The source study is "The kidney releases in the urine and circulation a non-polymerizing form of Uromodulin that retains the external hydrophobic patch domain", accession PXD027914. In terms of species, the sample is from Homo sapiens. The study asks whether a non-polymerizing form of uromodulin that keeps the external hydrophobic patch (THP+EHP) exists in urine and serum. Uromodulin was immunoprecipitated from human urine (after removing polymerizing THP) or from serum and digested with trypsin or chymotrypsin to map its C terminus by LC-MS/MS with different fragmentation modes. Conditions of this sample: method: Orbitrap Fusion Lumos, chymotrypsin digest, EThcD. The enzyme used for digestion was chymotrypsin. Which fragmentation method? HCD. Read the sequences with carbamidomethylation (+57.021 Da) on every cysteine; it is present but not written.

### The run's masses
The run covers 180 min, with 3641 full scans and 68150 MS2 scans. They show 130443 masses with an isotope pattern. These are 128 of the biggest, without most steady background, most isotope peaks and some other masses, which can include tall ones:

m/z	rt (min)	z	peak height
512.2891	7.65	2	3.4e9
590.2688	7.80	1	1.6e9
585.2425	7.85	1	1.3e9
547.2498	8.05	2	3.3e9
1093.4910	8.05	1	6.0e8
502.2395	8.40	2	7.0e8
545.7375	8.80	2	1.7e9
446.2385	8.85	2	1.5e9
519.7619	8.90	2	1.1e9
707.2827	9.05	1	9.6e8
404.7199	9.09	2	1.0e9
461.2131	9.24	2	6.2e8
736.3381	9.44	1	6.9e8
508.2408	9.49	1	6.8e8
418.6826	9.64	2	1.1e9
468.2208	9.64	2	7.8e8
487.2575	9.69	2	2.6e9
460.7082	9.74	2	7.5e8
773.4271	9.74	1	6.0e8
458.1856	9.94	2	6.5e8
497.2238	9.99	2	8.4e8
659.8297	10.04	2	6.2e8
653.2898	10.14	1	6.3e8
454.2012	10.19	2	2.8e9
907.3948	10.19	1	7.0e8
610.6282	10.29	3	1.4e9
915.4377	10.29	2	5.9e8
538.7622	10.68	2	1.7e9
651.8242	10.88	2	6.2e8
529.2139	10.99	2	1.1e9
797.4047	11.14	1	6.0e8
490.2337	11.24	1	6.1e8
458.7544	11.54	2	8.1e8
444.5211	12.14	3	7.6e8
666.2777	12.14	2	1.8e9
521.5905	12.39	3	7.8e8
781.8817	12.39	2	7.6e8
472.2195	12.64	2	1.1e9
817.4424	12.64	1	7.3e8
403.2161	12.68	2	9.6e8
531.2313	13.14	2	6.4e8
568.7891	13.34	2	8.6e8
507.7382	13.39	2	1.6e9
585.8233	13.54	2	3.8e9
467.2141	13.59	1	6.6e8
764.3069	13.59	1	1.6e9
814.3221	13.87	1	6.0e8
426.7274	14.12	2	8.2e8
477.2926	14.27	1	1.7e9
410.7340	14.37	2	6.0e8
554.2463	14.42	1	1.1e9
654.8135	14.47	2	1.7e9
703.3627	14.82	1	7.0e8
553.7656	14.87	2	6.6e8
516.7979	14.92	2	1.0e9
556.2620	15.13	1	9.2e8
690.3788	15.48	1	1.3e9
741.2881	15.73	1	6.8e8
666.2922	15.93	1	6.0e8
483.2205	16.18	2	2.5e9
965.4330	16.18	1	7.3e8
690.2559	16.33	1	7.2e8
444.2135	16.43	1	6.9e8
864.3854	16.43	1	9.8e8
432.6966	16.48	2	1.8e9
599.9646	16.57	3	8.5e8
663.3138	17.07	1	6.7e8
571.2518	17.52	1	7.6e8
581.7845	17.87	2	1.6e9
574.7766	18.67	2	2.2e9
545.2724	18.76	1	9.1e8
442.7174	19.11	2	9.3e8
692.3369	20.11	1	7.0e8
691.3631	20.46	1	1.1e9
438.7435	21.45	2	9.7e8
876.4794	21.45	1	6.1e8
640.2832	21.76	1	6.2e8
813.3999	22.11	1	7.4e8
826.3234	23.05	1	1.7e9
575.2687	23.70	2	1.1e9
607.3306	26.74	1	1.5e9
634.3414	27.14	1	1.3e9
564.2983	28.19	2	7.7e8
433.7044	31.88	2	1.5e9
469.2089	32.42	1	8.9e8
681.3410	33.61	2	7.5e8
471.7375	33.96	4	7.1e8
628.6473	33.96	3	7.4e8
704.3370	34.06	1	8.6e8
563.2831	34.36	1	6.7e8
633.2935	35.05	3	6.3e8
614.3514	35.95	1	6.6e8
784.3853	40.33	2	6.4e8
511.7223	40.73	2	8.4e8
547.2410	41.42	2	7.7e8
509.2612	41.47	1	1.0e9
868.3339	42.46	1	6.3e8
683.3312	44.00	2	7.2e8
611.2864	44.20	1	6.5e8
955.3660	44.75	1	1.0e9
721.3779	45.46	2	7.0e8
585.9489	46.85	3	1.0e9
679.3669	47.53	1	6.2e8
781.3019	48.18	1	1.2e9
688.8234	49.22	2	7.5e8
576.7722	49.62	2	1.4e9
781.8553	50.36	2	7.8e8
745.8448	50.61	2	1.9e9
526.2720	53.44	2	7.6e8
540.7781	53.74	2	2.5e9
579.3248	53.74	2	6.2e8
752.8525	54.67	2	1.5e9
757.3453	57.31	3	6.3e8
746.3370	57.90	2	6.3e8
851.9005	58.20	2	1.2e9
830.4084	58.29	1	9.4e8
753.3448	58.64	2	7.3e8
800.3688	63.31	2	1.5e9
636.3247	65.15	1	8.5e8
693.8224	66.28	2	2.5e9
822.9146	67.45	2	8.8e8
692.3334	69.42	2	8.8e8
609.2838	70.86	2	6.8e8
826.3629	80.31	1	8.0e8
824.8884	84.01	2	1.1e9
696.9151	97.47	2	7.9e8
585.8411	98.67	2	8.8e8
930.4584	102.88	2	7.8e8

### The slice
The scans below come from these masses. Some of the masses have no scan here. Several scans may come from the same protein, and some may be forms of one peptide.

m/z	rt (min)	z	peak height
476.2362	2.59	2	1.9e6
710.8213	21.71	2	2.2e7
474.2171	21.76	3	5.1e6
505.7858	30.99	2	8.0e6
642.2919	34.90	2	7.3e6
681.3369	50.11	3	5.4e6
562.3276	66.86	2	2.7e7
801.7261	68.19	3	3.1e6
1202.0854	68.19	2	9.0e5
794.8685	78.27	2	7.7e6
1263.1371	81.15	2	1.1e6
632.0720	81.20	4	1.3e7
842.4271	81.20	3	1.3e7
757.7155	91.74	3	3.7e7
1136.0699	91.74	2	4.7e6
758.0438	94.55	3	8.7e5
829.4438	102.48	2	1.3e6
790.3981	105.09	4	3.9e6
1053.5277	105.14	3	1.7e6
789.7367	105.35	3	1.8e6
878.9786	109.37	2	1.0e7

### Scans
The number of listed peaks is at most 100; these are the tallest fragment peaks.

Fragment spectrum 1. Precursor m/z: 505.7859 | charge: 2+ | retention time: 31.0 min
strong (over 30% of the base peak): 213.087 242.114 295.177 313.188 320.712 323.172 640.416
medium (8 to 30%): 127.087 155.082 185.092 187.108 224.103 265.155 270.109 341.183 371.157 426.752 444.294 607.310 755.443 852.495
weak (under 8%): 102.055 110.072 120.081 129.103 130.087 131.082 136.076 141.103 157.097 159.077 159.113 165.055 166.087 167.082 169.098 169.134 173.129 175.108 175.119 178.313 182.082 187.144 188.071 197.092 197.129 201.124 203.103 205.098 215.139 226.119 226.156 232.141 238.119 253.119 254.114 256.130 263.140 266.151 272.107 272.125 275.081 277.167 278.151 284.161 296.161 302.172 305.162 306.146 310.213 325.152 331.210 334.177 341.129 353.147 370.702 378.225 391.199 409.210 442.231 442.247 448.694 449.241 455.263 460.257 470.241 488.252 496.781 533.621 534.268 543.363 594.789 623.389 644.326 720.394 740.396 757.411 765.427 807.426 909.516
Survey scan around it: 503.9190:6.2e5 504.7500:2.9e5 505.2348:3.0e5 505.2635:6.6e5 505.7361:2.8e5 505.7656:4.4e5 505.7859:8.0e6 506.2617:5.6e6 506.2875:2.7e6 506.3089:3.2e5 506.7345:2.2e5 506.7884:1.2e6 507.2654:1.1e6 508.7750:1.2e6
Potential peptides:
* TGPDPVLVGR | 0.99
Source protein: Cadherin-11 (CDH11, P55287)
Fragment ions:
131.082  a_2
159.077  b_2
175.119  y_1
232.141  y_2
238.119  b_3-H2O
256.130  b_3
270.109  GPD internal
310.213  PVL internal
320.712  y_6++
331.210  y_3
353.147  b_4-H2O
371.157  b_4
378.225  y_7++
409.210  PDPV internal
426.752  y_8++
444.294  y_4
455.263  y_9++
496.781  prec-H2O++
543.363  y_5
623.389  y_6-NH3
640.416  y_6
755.443  y_7
852.495  y_8
909.516  y_9

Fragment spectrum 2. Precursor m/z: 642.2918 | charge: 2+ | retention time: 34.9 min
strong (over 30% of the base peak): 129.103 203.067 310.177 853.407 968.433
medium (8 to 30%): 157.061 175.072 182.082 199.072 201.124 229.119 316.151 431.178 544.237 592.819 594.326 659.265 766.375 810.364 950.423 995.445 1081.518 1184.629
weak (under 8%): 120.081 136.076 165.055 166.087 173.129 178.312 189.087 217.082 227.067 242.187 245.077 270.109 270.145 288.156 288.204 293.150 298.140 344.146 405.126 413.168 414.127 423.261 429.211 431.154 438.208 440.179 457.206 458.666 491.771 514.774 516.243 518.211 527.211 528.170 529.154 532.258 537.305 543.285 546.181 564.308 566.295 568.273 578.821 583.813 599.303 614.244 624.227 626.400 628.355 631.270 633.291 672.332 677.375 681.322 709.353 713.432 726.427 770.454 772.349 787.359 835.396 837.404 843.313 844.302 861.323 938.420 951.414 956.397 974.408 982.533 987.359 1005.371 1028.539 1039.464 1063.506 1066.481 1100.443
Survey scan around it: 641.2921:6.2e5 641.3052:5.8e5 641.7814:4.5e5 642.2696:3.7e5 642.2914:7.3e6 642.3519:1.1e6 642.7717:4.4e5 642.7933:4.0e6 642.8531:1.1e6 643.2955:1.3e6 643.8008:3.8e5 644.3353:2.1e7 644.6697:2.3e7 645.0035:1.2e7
Potential peptides:
* SDIDSGDGNIKY | 0.99
Source protein: Cadherin-11 (CDH11, P55287)
Fragment ions:
136.076  immonium Y
175.072  a_2
182.082  y_1
201.124  DI-CO internal
203.067  b_2
229.119  DI internal
242.187  IK internal
288.156  a_3
293.150  y_2-NH3
298.140  b_3-H2O
310.177  y_2
316.151  b_3
344.146  DID internal
413.168  b_4-H2O
423.261  y_3
431.178  b_4
518.211  b_5
532.258  y_10-H2O++
537.305  y_4
594.326  y_5
633.291  prec-H2O++
709.353  y_6
766.375  y_7
835.396  y_8-H2O
843.313  b_9-H2O
844.302  b_9-NH3
853.407  y_8
861.323  b_9
950.423  y_9-H2O
951.414  y_9-NH3
956.397  b_10-H2O
968.433  y_9
974.408  b_10
1063.506  y_10-H2O
1081.518  y_10

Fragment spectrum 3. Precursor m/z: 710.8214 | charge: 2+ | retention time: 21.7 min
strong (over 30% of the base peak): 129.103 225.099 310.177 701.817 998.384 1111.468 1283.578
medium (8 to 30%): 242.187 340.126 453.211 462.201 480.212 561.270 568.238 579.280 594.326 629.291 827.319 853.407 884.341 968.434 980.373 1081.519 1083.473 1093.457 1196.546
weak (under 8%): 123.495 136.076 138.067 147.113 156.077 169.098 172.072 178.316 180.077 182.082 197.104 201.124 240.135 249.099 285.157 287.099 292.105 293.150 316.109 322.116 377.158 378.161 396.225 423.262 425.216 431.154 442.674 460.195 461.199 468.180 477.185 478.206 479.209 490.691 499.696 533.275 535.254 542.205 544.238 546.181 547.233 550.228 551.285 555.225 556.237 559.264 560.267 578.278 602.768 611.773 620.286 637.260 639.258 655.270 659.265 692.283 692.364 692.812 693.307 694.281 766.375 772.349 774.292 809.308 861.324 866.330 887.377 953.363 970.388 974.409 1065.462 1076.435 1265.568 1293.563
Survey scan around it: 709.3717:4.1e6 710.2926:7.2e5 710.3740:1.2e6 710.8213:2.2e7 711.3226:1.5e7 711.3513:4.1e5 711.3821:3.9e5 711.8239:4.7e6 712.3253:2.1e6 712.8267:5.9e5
Relative to scan 2, the neutral mass is about 137.06 Da heavier. Shared peaks include scan 2's y_1, y_2, y_3, y_5, y_7, y_8, y_9 and y_10. Shifted by that mass: that scan's b_2 to 340.126 (b_3 here), b_3 to 453.211 (b_4 here), b_4 to 568.238 (b_5 here), b_5 to 655.270 (b_6 here), b_9 to 998.384 (b_10 here).
Potential peptides:
* HSDIDSGDGNIKY | 0.99
Source protein: Cadherin-11 (CDH11, P55287)
Fragment ions:
136.076  immonium Y
172.072  GN internal
182.082  y_1
197.104  a_2
225.099  b_2
242.187  IK internal
285.157  GNI internal
287.099  DGN internal
293.150  y_2-NH3
310.177  y_2
322.116  b_3-H2O
340.126  b_3
423.262  y_3
425.216  a_4
442.674  b_9++
453.211  b_4
490.691  b_10-H2O++
499.696  b_10++
547.233  b_11-H2O++
550.228  b_5-H2O
556.237  b_11++
568.238  b_5
594.326  y_5
611.773  b_12-NH3++
620.286  b_12++
637.260  b_6-H2O
655.270  b_6
694.281  b_7-H2O
701.817  prec-H2O++
766.375  y_7
809.308  b_8-H2O
827.319  b_8
853.407  y_8
866.330  b_9-H2O
884.341  b_9
968.434  y_9
970.388  a_10
980.373  b_10-H2O
998.384  b_10
1081.519  y_10
1083.473  a_11
1093.457  b_11-H2O
1111.468  b_11
1196.546  y_11
1265.568  y_12-H2O
1283.578  y_12

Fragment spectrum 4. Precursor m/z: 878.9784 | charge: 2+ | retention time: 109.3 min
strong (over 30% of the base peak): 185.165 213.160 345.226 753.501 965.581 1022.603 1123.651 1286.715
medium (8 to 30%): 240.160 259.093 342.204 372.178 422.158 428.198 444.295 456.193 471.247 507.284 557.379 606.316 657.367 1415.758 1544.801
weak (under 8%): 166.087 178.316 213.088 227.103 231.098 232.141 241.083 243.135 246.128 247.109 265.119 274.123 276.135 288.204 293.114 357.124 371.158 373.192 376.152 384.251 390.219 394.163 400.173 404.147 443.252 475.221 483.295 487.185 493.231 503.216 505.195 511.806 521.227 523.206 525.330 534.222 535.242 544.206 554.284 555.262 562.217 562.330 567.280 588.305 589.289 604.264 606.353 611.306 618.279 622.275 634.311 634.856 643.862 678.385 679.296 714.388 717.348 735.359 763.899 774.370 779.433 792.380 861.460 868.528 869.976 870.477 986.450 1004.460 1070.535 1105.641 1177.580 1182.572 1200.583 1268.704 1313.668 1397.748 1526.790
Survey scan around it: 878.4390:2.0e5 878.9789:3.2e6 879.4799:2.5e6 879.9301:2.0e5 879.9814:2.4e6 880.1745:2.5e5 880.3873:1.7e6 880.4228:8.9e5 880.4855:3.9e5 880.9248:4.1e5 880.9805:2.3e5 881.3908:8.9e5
Potential peptides:
* VIEEYTGPDPVLVGRL | 0.99
Source protein: Cadherin-11 (CDH11, P55287)
Fragment ions:
185.165  a_2
213.088  PD internal
213.160  b_2
231.098  EE-CO internal
241.083  EE-H2O internal
243.135  IE internal
247.109  YT-H2O internal
259.093  EE internal
265.119  YT internal
288.204  y_2
293.114  EY internal
342.204  b_3
345.226  y_3
371.158  TGPD internal
372.178  IEE internal
376.152  EYT-H2O internal
394.163  EYT internal
404.147  EEY-H2O internal
422.158  EEY internal
443.252  a_4
444.295  y_4
471.247  b_4
483.295  y_9++
511.806  y_10++
523.206  EEYT internal
535.242  IEEY internal
557.379  y_5
562.330  y_11++
606.316  a_5
634.311  b_5
634.856  y_12-H2O++
643.862  y_12++
717.348  b_6-H2O
735.359  b_6
753.501  y_7
763.899  y_14-H2O++
774.370  b_7-H2O
792.380  b_7
868.528  y_8
869.976  prec-H2O++
870.477  prec-H2O++ isotope
965.581  y_9
986.450  b_9-H2O
1004.460  b_9
1022.603  y_10
1105.641  y_11-H2O
1123.651  y_11
1182.572  b_11-H2O
1200.583  b_11
1268.704  y_12-H2O
1286.715  y_12
1313.668  b_12
1397.748  y_13-H2O
1415.758  y_13
1526.790  y_14-H2O
1544.801  y_14

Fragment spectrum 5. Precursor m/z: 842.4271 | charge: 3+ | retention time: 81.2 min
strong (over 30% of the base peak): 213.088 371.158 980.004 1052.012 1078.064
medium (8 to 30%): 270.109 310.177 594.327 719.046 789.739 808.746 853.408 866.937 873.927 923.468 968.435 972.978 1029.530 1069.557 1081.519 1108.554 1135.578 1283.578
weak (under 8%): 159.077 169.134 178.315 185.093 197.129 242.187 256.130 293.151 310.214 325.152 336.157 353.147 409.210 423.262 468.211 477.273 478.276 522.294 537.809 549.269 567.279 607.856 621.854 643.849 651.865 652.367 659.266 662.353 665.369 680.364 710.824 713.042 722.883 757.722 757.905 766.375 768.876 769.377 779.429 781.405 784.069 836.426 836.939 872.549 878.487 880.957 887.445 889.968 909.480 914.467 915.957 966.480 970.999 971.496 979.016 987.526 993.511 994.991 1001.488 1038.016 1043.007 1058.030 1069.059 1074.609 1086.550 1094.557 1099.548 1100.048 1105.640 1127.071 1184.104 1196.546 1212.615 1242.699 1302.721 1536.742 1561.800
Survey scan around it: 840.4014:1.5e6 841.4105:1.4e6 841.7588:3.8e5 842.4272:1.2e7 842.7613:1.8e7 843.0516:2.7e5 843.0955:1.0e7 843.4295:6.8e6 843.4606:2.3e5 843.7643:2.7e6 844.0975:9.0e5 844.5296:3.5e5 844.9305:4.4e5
Against scan 3, the neutral mass is about 1104.63 Da heavier. The peaks in common include scan 3's y_3, y_5, y_7, y_8, y_9, y_10, y_11 and y_12. Moved by the same mass, divided by the ion's charge: scan 3's b_9++ to 994.991 (b_20++ here), b_10++ to 1052.012 (b_21++ here), b_11++ to 1108.554 (b_22++ here).
Potential peptides:
* TGPDPVLVGRLHSDIDSGDGNIKY | 0.99
Source protein: Cadherin-11 (CDH11, P55287)
Fragment ions:
159.077  b_2
169.134  PV-CO internal
185.093  PD-CO internal
197.129  PV internal
213.088  PD internal
242.187  IK internal
256.130  b_3
270.109  GPD internal
293.151  y_2-NH3
310.177  y_2
310.214  PVL internal
353.147  b_4-H2O
371.158  b_4
409.210  PDPV internal
423.262  y_3
468.211  b_5
522.294  PDPVL internal
549.269  b_6-H2O
567.279  b_6
594.327  y_5
621.854  b_12++
652.367  a_7
662.353  b_7-H2O
665.369  b_13++
680.364  b_7
710.824  y_13++
722.883  b_14++
766.375  y_7
779.429  b_8
789.739  y_22+++
808.746  y_23+++
836.426  prec-H2O+++
836.939  b_16++
853.408  y_8
873.927  y_16++
923.468  y_17++
966.480  b_19++
968.435  y_9
970.999  y_18-H2O++
971.496  y_18-NH3++
980.004  y_18++
994.991  b_20++
1029.530  y_19++
1043.007  b_21-H2O++
1052.012  b_21++
1069.059  y_20-H2O++
1069.557  y_20-NH3++
1078.064  y_20++
1081.519  y_10
1099.548  b_22-H2O++
1100.048  b_22-NH3++
1105.640  b_11
1108.554  b_22++
1127.071  y_21-NH3++
1135.578  y_21++
1184.104  y_22++
1196.546  y_11
1212.615  y_23++
1242.699  b_12
1283.578  y_12

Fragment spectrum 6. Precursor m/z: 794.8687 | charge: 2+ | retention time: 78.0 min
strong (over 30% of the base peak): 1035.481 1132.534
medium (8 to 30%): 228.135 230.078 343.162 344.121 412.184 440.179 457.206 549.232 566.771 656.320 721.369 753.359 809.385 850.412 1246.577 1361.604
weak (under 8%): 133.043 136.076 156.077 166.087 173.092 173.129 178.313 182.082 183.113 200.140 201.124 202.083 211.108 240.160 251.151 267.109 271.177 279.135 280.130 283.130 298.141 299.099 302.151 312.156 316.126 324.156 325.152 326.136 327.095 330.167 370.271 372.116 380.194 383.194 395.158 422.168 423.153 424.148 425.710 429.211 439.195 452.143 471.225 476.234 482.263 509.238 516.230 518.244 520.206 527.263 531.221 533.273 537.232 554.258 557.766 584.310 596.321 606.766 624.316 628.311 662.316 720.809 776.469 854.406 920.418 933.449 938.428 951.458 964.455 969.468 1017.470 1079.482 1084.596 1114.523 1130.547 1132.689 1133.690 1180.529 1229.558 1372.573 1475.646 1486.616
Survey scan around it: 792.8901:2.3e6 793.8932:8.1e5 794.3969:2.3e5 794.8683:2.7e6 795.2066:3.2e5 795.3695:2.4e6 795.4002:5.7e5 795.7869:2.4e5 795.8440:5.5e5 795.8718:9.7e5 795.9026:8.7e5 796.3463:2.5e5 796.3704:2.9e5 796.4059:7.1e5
Potential peptides:
* INDNPPEFLHETY | 0.99
Source protein: Cadherin-11 (CDH11, P55287)
Fragment ions:
136.076  immonium Y
182.082  y_1
200.140  a_2
202.083  ND-CO internal
211.108  b_2-NH3
228.135  b_2
230.078  ND internal
251.151  LH internal
267.109  HE internal
283.130  y_2
324.156  PPE internal
325.152  b_3-H2O
326.136  b_3-NH3
343.162  b_3
344.121  NDN internal
380.194  LHE internal
429.211  a_4
439.195  b_4-H2O
440.179  b_4-NH3
457.206  b_4
471.225  PPEF internal
509.238  y_8-H2O++
518.244  y_8++
527.263  EFLH internal
531.221  y_4-H2O
537.232  b_5-NH3
549.232  y_4
554.258  b_5
557.766  y_9-H2O++
566.771  y_9++
584.310  PPEFL internal
624.316  PEFLH internal
662.316  y_5
721.369  PPEFLH internal
753.359  PEFLHE internal
809.385  y_6
920.418  y_7-H2O
938.428  y_7
1017.470  y_8-H2O
1035.481  y_8
1114.523  y_9-H2O
1132.534  y_9
1229.558  y_10-NH3
1246.577  y_10
1361.604  y_11
1475.646  y_12

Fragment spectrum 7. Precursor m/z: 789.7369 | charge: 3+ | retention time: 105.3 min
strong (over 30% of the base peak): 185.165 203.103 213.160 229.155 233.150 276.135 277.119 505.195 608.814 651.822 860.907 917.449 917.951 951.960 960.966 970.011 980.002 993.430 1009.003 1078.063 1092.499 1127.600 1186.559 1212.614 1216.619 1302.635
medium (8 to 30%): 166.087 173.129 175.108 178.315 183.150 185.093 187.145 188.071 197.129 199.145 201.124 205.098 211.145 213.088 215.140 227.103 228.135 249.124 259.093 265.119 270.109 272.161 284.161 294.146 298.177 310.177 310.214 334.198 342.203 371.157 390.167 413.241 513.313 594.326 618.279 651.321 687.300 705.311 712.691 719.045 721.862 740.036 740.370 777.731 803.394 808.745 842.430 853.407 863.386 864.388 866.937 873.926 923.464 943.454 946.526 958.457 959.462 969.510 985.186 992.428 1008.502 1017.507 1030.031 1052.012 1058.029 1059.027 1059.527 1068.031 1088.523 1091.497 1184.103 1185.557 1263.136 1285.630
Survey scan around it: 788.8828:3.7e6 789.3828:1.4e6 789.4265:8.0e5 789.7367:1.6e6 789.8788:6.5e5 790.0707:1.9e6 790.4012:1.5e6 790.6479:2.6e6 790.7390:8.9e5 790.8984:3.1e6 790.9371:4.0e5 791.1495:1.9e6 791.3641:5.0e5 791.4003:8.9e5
Relative to scan 5, this peptide measures about 158.07 Da lighter. Shared peaks include scan 5's y_2, y_5, y_8, y_16++, y_17++, y_18++ and y_20++. Moved by the same mass: that scan's b_4 to 213.088 (b_2 here).
Potential peptides:
* PDPVLVGRLHSDIDSGDGNIKY | 0.90
Source protein: Cadherin-11 (CDH11, P55287)
Fragment ions:
185.093  a_2
213.088  b_2
310.177  y_2
594.326  y_5
719.045  y_20+++
853.407  y_8
873.926  y_16++
923.464  y_17++
980.002  y_18++
1078.063  y_20++
1184.103  prec++

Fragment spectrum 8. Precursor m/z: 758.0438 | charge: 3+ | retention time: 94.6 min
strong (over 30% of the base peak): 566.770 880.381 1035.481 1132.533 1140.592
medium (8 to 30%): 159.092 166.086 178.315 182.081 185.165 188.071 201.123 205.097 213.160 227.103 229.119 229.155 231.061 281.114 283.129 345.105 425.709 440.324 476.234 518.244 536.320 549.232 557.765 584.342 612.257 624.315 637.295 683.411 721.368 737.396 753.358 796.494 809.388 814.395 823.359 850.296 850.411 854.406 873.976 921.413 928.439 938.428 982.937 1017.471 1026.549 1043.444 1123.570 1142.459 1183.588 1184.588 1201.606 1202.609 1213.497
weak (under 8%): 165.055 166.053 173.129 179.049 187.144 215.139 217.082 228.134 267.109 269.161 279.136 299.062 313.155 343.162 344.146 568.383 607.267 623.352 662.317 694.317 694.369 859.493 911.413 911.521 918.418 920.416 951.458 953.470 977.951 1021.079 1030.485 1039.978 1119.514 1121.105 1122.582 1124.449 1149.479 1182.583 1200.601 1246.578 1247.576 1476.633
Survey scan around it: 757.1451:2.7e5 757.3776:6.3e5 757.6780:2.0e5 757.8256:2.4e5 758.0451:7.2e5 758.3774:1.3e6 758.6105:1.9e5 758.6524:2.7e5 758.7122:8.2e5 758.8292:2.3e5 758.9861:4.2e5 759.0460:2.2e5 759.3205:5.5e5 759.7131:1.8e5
Relative to scan 6, this peptide measures about 683.39 Da heavier. Shared peaks include scan 6's y_5, y_6, y_7, y_8, y_8++, y_9, y_9++ and y_10. Moved by the same mass: that scan's b_2 to 911.521 (b_8 here), b_3 to 1026.549 (b_9 here), b_4 to 1140.592 (b_10 here).
Potential peptides:
* IVKVQDIN[Deamidated]DNPPEFLHETY | 0.99
Source protein: Cadherin-11 (CDH11, P55287)
Fragment ions:
182.081  y_1
185.165  a_2
201.123  DI-CO internal
213.160  b_2
227.103  PE internal
228.134  VQ internal
229.119  DI internal
231.061  N[Deamidated]D internal
267.109  HE internal
283.129  y_2
343.162  VQD internal
344.146  DIN[Deamidated] internal
345.105  N[Deamidated]DN internal
440.324  b_4
518.244  y_8++
549.232  y_4
557.765  y_9-H2O++
566.770  y_9++
568.383  b_5
624.315  PEFLH internal
662.317  y_5
683.411  b_6
721.368  PPEFLH internal
753.358  PEFLHE internal
796.494  b_7
809.388  y_6
911.521  b_8
920.416  y_7-H2O
938.428  y_7
1017.471  y_8-H2O
1026.549  b_9
1030.485  y_17++
1035.481  y_8
1122.582  b_10-H2O
1123.570  b_10-NH3
1132.533  y_9
1140.592  b_10
1246.578  y_10
1247.576  y_10 isotope
1476.633  y_12

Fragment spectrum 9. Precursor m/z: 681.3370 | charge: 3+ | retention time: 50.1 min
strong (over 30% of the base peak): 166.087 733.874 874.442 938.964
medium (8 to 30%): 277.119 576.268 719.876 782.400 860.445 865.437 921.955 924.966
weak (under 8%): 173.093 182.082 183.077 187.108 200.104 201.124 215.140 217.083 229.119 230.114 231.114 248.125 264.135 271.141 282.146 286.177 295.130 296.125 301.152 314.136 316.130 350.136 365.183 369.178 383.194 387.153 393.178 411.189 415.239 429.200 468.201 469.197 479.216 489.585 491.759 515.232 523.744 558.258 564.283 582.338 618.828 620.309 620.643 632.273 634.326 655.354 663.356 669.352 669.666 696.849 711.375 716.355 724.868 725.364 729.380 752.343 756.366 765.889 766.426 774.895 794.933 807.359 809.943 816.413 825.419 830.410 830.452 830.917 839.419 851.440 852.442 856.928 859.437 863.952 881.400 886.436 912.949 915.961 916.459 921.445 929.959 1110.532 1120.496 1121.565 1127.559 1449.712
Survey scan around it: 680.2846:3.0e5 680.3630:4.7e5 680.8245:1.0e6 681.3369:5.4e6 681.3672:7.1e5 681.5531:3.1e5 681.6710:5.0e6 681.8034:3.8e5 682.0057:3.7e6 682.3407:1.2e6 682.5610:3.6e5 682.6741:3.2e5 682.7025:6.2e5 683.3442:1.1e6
Potential peptides:
* AQAVDRDTNRPLEPPSEF | 0.99
Source protein: Cadherin-11 (CDH11, P55287)
Fragment ions:
166.087  y_1
183.077  b_2-NH3
200.104  b_2
217.083  DT internal
264.135  PPS-H2O internal
271.141  b_3
277.119  y_2-H2O
282.146  PPS internal
295.130  y_2
296.125  PSE-H2O internal
314.136  PSE internal
411.189  EPPS internal
479.216  y_4
558.258  y_5-H2O
564.283  b_10++
576.268  y_5
669.352  b_12++
724.868  b_13-H2O++
725.364  b_13-NH3++
733.874  b_13++
756.366  b_7
782.400  b_14++
865.437  b_16-H2O++
874.442  b_16++
886.436  y_15++
912.949  y_16-H2O++
921.955  y_16++
929.959  b_17-H2O++
938.964  b_17++
1110.532  b_10-NH3
1127.559  b_10
1449.712  b_13-NH3

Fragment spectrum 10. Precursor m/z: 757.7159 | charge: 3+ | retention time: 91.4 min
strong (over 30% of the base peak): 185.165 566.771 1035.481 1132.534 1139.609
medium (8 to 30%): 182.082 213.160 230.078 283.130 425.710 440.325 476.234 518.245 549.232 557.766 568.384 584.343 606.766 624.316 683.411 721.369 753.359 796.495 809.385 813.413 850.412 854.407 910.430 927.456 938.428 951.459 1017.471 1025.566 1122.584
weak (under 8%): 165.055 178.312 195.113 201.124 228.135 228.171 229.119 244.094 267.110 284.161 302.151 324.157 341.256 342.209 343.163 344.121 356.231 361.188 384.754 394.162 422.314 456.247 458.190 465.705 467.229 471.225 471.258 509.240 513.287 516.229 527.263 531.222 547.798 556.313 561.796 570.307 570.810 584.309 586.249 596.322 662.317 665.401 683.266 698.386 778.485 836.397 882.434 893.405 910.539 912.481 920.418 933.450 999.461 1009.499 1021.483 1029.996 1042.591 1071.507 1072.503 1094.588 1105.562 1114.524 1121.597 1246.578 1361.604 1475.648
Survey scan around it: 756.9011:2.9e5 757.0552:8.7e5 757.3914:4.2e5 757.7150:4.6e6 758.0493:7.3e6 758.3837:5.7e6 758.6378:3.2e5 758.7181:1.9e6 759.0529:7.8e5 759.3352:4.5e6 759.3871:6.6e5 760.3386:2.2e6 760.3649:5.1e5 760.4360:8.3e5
Compared with scan 8, the neutral mass is about 0.98 Da lighter. Recurring here: that scan's y_5, y_6, y_7, y_8, y_8++, y_9, y_9++ and y_10. Moved by the same mass, divided by the ion's charge: scan 8's b_8 to 910.539, b_9 to 1025.566, b_10 to 1139.609, y_12 to 1475.648, y_17++ to 1029.996.
Potential peptides:
* IVKVQDINDNPPEFLHETY | 0.99
Source protein: Cadherin-11 (CDH11, P55287)
Fragment ions:
182.082  y_1
185.165  a_2
195.113  PP internal
201.124  DI-CO internal
213.160  b_2
228.135  VQ internal
228.171  VK internal
229.119  DI internal
230.078  ND internal
244.094  QD internal
267.110  HE internal
283.130  y_2
324.157  PPE internal
341.256  b_3
342.209  b_6++
343.163  VQD internal
344.121  NDN internal
356.231  KVQ internal
394.162  y_3-H2O
422.314  b_4-H2O
440.325  b_4
456.247  VQDI internal
458.190  DIND internal
471.225  QDIN internal
471.258  KVQD internal
509.240  y_8-H2O++
513.287  b_9++
518.245  y_8++
527.263  EFLH internal
531.222  y_4-H2O
549.232  y_4
557.766  y_9-H2O++
561.796  b_10-NH3++
566.771  y_9++
568.384  b_5
570.307  b_10++
570.810  b_10++ isotope
584.309  PPEFL internal
624.316  PEFLH internal
662.317  y_5
665.401  b_6-H2O
683.411  b_6
721.369  PPEFLH internal
753.359  PEFLHE internal
778.485  b_7-H2O
796.495  b_7
809.385  y_6
910.539  b_8
920.418  y_7-H2O
938.428  y_7
1017.471  y_8-H2O
1021.483  y_17-NH3++
1025.566  b_9
1029.996  y_17++
1035.481  y_8
1114.524  y_9-H2O
1121.597  b_10-H2O
1122.584  b_10-NH3
1132.534  y_9
1139.609  b_10
1246.578  y_10
1361.604  y_11
1475.648  y_12

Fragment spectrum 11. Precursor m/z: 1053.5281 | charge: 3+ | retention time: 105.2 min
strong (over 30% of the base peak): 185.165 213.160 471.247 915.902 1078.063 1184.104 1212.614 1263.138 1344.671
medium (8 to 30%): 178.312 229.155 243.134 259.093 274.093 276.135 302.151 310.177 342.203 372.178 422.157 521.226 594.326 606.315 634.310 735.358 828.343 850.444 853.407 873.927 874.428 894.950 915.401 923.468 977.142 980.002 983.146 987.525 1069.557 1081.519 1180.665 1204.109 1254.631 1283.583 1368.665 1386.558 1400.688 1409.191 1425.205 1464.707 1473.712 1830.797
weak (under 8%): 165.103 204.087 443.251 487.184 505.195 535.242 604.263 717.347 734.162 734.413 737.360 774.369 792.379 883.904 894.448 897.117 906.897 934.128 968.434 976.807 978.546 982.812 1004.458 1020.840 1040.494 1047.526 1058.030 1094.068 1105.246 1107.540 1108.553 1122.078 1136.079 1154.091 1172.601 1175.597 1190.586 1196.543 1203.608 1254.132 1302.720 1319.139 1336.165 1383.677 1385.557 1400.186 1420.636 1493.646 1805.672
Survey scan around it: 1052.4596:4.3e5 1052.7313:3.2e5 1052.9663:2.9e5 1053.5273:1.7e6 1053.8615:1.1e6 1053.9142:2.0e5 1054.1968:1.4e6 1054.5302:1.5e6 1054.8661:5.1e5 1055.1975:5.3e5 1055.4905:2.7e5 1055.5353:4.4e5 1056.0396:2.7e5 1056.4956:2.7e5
Relative to scan 5, this peptide measures about 633.30 Da heavier. Shared peaks include that scan's y_11, y_12, y_16++, y_17++, y_18++, y_20++, y_22++ and y_23++. Moved by the same mass, divided by the ion's charge: scan 5's b_2 to 792.379 (b_7 here), b_4 to 1004.458 (b_9 here), b_21++ to 1368.665 (b_26++ here), b_22++ to 1425.205 (b_27++ here).
Potential peptides:
* VIEEYTGPDPVLVGRLHSDIDSGDGNIKY | 0.99
Source protein: Cadherin-11 (CDH11, P55287)
Fragment ions:
185.165  a_2
213.160  b_2
243.134  IE internal
259.093  EE internal
310.177  y_2
342.203  b_3
372.178  IEE internal
422.157  EEY internal
443.251  a_4
471.247  b_4
535.242  IEEY internal
594.326  y_5
606.315  a_5
634.310  b_5
717.347  b_6-H2O
735.358  b_6
774.369  b_7-H2O
792.379  b_7
853.407  y_8
873.927  y_16++
874.428  y_16++ isotope
923.468  y_17++
968.434  y_9
980.002  y_18++
982.812  y_27+++
983.146  y_27+++ isotope
1004.458  b_9
1047.526  prec-H2O+++
1069.557  y_20-NH3++
1078.063  y_20++
1081.519  y_10
1175.597  y_22-NH3++
1184.104  y_22++
1196.543  y_11
1203.608  y_23-H2O++
1204.109  y_23-NH3++
1212.614  y_23++
1254.132  y_24-H2O++
1254.631  y_24-NH3++
1263.138  y_24++
1283.583  y_12
1336.165  y_25-NH3++
1344.671  y_25++
1368.665  b_26++
1400.186  y_26-H2O++
1400.688  y_26-NH3++
1409.191  y_26++
1420.636  y_13
1425.205  b_27++
1464.707  y_27-H2O++
1473.712  y_27++

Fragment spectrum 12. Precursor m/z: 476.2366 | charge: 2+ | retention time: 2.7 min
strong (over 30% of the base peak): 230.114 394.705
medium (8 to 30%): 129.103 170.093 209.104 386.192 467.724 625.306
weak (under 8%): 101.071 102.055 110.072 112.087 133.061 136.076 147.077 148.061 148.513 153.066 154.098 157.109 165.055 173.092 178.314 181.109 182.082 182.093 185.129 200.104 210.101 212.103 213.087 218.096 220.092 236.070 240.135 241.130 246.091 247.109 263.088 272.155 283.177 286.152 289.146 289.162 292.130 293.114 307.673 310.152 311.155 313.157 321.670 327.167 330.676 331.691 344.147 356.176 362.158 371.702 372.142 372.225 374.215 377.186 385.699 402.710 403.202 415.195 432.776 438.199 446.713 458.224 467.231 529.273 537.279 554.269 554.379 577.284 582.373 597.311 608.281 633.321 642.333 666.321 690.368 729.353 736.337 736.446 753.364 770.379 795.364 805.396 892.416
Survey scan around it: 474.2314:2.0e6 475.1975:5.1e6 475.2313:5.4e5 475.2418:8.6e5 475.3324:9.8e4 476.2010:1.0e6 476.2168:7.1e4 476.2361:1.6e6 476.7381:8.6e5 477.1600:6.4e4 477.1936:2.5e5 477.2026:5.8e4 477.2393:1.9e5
Potential peptides:
* REERAQY | 0.99
Source protein: Cadherin-11 (CDH11, P55287) (or a close relative)
Fragment ions:
101.071  immonium Q
102.055  immonium E
112.087  immonium R-NH3
136.076  immonium Y
182.082  y_1
286.152  b_2
292.130  y_2-H2O
293.114  y_2-NH3
313.157  b_5-NH3++
321.670  b_5++
377.186  b_6-NH3++
385.699  b_6++
415.195  b_3
467.231  prec-H2O++
467.724  prec-NH3++
537.279  y_4
554.269  b_4-NH3
625.306  b_5-NH3
642.333  b_5
666.321  y_5
753.364  b_6-NH3
795.364  y_6

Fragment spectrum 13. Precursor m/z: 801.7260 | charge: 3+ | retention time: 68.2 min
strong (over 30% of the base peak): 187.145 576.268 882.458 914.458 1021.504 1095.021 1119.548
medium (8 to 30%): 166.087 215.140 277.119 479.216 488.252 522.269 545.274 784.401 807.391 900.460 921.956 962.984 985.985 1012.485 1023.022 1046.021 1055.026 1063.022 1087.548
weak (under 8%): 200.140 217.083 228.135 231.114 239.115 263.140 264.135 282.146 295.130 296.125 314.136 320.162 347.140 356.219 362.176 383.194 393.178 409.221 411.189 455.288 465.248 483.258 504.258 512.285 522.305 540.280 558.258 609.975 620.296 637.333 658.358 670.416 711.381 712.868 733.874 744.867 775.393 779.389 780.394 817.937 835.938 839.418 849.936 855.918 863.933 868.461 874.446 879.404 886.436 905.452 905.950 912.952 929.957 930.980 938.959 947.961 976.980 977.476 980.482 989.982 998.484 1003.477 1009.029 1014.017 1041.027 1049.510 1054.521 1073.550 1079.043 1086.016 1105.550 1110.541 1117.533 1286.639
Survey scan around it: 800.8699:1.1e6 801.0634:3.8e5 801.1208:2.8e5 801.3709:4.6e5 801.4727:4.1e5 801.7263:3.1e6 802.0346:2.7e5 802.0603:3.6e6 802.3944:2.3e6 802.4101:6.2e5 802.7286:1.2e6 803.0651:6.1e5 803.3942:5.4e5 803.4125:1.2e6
Against scan 9, this peptide measures about 361.17 Da heavier. Shared peaks include scan 9's y_1, y_2, y_4, y_5, y_15++ and y_16++. Shifted by that mass, divided by the ion's charge: that scan's b_7 to 1117.533 (b_10 here), b_10++ to 744.867 (b_13++ here), b_12++ to 849.936 (b_15++ here), b_13++ to 914.458 (b_16++ here), b_14++ to 962.984 (b_17++ here).
Potential peptides:
* TLM[Oxidation]AQAVDRDTNRPLEPPSEF | 0.99
Source protein: Cadherin-11 (CDH11, P55287)
Fragment ions:
166.087  y_1
187.145  a_2
215.140  b_2
217.083  DT internal
264.135  PPS-H2O internal
277.119  y_2-H2O
282.146  PPS internal
295.130  y_2
296.125  PSE-H2O internal
314.136  PSE internal
347.140  M[Oxidation]AQ internal
362.176  b_3
411.189  EPPS internal
479.216  y_4
558.258  y_5-H2O
576.268  y_5
744.867  b_13++
779.389  y_13++
780.394  prec-CH4SO+++
849.936  b_15++
886.436  y_15++
905.452  b_16-H2O++
905.950  b_16-NH3++
912.952  y_16-H2O++
914.458  b_16++
921.956  y_16++
962.984  b_17++
976.980  y_17-H2O++
977.476  y_17-NH3++
985.985  y_17++
1021.504  y_18++
1046.021  b_19-H2O++
1054.521  y_9-NH3
1055.026  b_19++
1063.022  y_19-CH4SO++
1086.016  y_19-H2O++
1095.021  y_19++
1110.541  b_20-H2O++
1117.533  b_10
1119.548  b_20++
1286.639  y_11

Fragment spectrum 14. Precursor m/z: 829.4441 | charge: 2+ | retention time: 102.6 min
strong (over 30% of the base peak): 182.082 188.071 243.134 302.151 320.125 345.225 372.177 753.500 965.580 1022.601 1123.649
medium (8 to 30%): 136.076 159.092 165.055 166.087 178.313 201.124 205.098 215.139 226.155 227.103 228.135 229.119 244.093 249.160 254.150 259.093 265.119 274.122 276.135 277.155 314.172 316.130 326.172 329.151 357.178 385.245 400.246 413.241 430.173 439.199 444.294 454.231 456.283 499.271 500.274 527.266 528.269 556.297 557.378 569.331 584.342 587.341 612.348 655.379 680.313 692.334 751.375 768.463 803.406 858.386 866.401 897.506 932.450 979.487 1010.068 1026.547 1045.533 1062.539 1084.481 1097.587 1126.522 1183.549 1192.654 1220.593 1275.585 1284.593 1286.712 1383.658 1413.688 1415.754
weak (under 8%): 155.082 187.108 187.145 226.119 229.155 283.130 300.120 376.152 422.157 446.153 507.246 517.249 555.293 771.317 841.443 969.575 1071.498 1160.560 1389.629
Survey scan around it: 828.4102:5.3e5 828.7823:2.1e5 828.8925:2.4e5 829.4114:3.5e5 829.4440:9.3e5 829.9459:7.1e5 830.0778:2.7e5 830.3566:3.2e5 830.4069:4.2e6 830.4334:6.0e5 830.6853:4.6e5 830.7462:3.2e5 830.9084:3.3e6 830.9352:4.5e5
Compared with scan 4, this peptide measures about 99.07 Da lighter. Recurring here: scan 4's y_4, y_5, y_7, y_9, y_10, y_11, y_12 and y_13. Moved by the same mass: that scan's b_3 to 243.134 (b_2 here), b_4 to 372.177 (b_3 here).
Potential peptides:
* IEEYTGPDPVLVGRL | 0.99
Source protein: Cadherin-11 (CDH11, P55287)
Fragment ions:
136.076  immonium Y
215.139  a_2
243.134  b_2
345.225  y_3
372.177  b_3
422.157  EEY internal
444.294  y_4
557.378  y_5
753.500  y_7
965.580  y_9
1022.601  y_10
1123.649  y_11
1286.712  y_12
1415.754  y_13

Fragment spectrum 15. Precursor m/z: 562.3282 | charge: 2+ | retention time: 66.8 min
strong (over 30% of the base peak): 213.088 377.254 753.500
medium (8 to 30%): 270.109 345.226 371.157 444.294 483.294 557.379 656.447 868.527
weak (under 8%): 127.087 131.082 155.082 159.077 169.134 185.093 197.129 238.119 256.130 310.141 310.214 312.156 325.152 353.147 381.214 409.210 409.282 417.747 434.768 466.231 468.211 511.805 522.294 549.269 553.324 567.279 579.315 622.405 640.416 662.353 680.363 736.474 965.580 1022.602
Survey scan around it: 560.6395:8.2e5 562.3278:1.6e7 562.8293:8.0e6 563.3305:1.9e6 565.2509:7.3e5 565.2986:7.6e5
Against scan 1, this peptide measures about 113.08 Da heavier. Recurring here: scan 1's b_2, b_3 and b_4. Shifted by that mass: scan 1's y_2 to 345.226 (y_3 here), y_3 to 444.294 (y_4 here), y_4 to 557.379 (y_5 here), y_5 to 656.447 (y_6 here), y_6 to 753.500 (y_7 here).
Potential peptides:
* TGPDPVLVGRL | 0.99
Source protein: Cadherin-11 (CDH11, P55287)
Fragment ions:
127.087  GP-CO internal
131.082  a_2
155.082  GP internal
159.077  b_2
169.134  PV-CO internal
185.093  PD-CO internal
197.129  PV internal
213.088  PD internal
238.119  b_3-H2O
256.130  b_3
270.109  GPD internal
310.141  PDP internal
310.214  PVL internal
312.156  DPV internal
345.226  y_3
353.147  b_4-H2O
371.157  b_4
377.254  y_7++
409.210  PDPV internal
409.282  PVLV internal
434.768  y_8++
444.294  y_4
468.211  b_5
483.294  y_9++
511.805  y_10++
522.294  PDPVL internal
549.269  b_6-H2O
553.324  prec-H2O++
557.379  y_5
567.279  b_6
622.405  PVLVGR internal
656.447  y_6
662.353  b_7-H2O
680.363  b_7
736.474  y_7-NH3
753.500  y_7
868.527  y_8
965.580  y_9
1022.602  y_10

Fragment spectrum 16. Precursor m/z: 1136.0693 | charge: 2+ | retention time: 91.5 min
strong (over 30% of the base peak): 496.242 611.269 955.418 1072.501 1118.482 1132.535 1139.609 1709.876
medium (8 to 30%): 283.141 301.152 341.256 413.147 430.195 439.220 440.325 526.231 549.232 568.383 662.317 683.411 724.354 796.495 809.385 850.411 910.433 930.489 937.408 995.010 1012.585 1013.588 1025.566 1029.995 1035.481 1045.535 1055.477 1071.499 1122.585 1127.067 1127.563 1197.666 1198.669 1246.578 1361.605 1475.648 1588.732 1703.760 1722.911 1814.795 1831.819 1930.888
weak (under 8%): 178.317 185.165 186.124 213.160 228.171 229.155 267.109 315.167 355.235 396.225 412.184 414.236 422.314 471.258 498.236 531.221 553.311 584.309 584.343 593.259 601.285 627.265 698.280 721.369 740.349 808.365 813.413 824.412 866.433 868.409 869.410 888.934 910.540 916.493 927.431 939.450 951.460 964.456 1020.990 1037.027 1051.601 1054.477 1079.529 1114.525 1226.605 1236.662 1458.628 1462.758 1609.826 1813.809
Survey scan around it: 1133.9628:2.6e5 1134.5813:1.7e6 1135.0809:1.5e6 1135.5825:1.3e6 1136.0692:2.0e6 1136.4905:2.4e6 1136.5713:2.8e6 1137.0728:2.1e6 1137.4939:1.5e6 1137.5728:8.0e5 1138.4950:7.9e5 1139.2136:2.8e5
The same neutral mass as scan 10, in a different charge state and at about the same time. The peaks in common include scan 10's y_5, y_6, y_8, y_9, y_10, y_11, y_12 and y_17++.
Potential peptides:
* IVKVQDINDNPPEFLHETY | 0.99
Source protein: Cadherin-11 (CDH11, P55287)
Fragment ions:
185.165  a_2
213.160  b_2
228.171  VK internal
267.109  HE internal
341.256  b_3
422.314  b_4-H2O
440.325  b_4
471.258  KVQD internal
531.221  y_4-H2O
549.232  y_4
568.383  b_5
584.309  PPEFL internal
662.317  y_5
683.411  b_6
721.369  PPEFLH internal
796.495  b_7
809.385  y_6
910.540  b_8
930.489  b_16++
995.010  b_17++
1020.990  y_17-H2O++
1025.566  b_9
1029.995  y_17++
1035.481  y_8
1037.027  b_18-NH3++
1045.535  b_18++
1079.529  y_18++
1114.525  y_9-H2O
1122.585  b_10-NH3
1127.067  prec-H2O++
1127.563  prec-NH3++
1132.535  y_9
1139.609  b_10
1236.662  b_11
1246.578  y_10
1361.605  y_11
1458.628  y_12-NH3
1462.758  b_13
1475.648  y_12
1588.732  y_13
1609.826  b_14
1703.760  y_14
1722.911  b_15
1813.809  y_15-H2O
1814.795  y_15-NH3
1831.819  y_15
1930.888  y_16

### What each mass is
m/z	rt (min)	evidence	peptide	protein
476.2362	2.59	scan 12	REERAQY	CDH11 (or a close relative)
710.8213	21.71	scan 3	HSDIDSGDGNIKY	CDH11
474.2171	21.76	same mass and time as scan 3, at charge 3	HSDIDSGDGNIKY	CDH11
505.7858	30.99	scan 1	TGPDPVLVGR	CDH11
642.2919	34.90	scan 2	SDIDSGDGNIKY	CDH11
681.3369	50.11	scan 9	AQAVDRDTNRPLEPPSEF	CDH11
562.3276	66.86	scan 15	TGPDPVLVGRL	CDH11
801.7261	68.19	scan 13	TLM[Oxidation]AQAVDRDTNRPLEPPSEF	CDH11
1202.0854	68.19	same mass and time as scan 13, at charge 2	TLM[Oxidation]AQAVDRDTNRPLEPPSEF	CDH11
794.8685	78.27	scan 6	INDNPPEFLHETY	CDH11
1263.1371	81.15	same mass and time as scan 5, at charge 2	TGPDPVLVGRLHSDIDSGDGNIKY	CDH11
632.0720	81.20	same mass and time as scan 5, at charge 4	TGPDPVLVGRLHSDIDSGDGNIKY	CDH11
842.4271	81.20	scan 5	TGPDPVLVGRLHSDIDSGDGNIKY	CDH11
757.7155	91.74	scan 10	IVKVQDINDNPPEFLHETY	CDH11
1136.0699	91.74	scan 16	IVKVQDINDNPPEFLHETY	CDH11
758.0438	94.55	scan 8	IVKVQDIN[Deamidated]DNPPEFLHETY	CDH11
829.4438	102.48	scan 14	IEEYTGPDPVLVGRL	CDH11
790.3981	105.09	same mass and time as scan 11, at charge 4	VIEEYTGPDPVLVGRLHSDIDSGDGNIKY	CDH11
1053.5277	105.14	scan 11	VIEEYTGPDPVLVGRLHSDIDSGDGNIKY	CDH11
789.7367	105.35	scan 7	PDPVLVGRLHSDIDSGDGNIKY	CDH11
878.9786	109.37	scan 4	VIEEYTGPDPVLVGRL	CDH11

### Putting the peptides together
- Scans 1, 2, 3, 4, 5, 6, 7, 8, 9, 10, 11, 12, 13, 14, 15 and 16: 14 peptides of Cadherin-11 (CDH11, P55287). These scans cover residues 62-90 and 118-164 of its 796 residues. 1 of the peptides could also come from a close relative.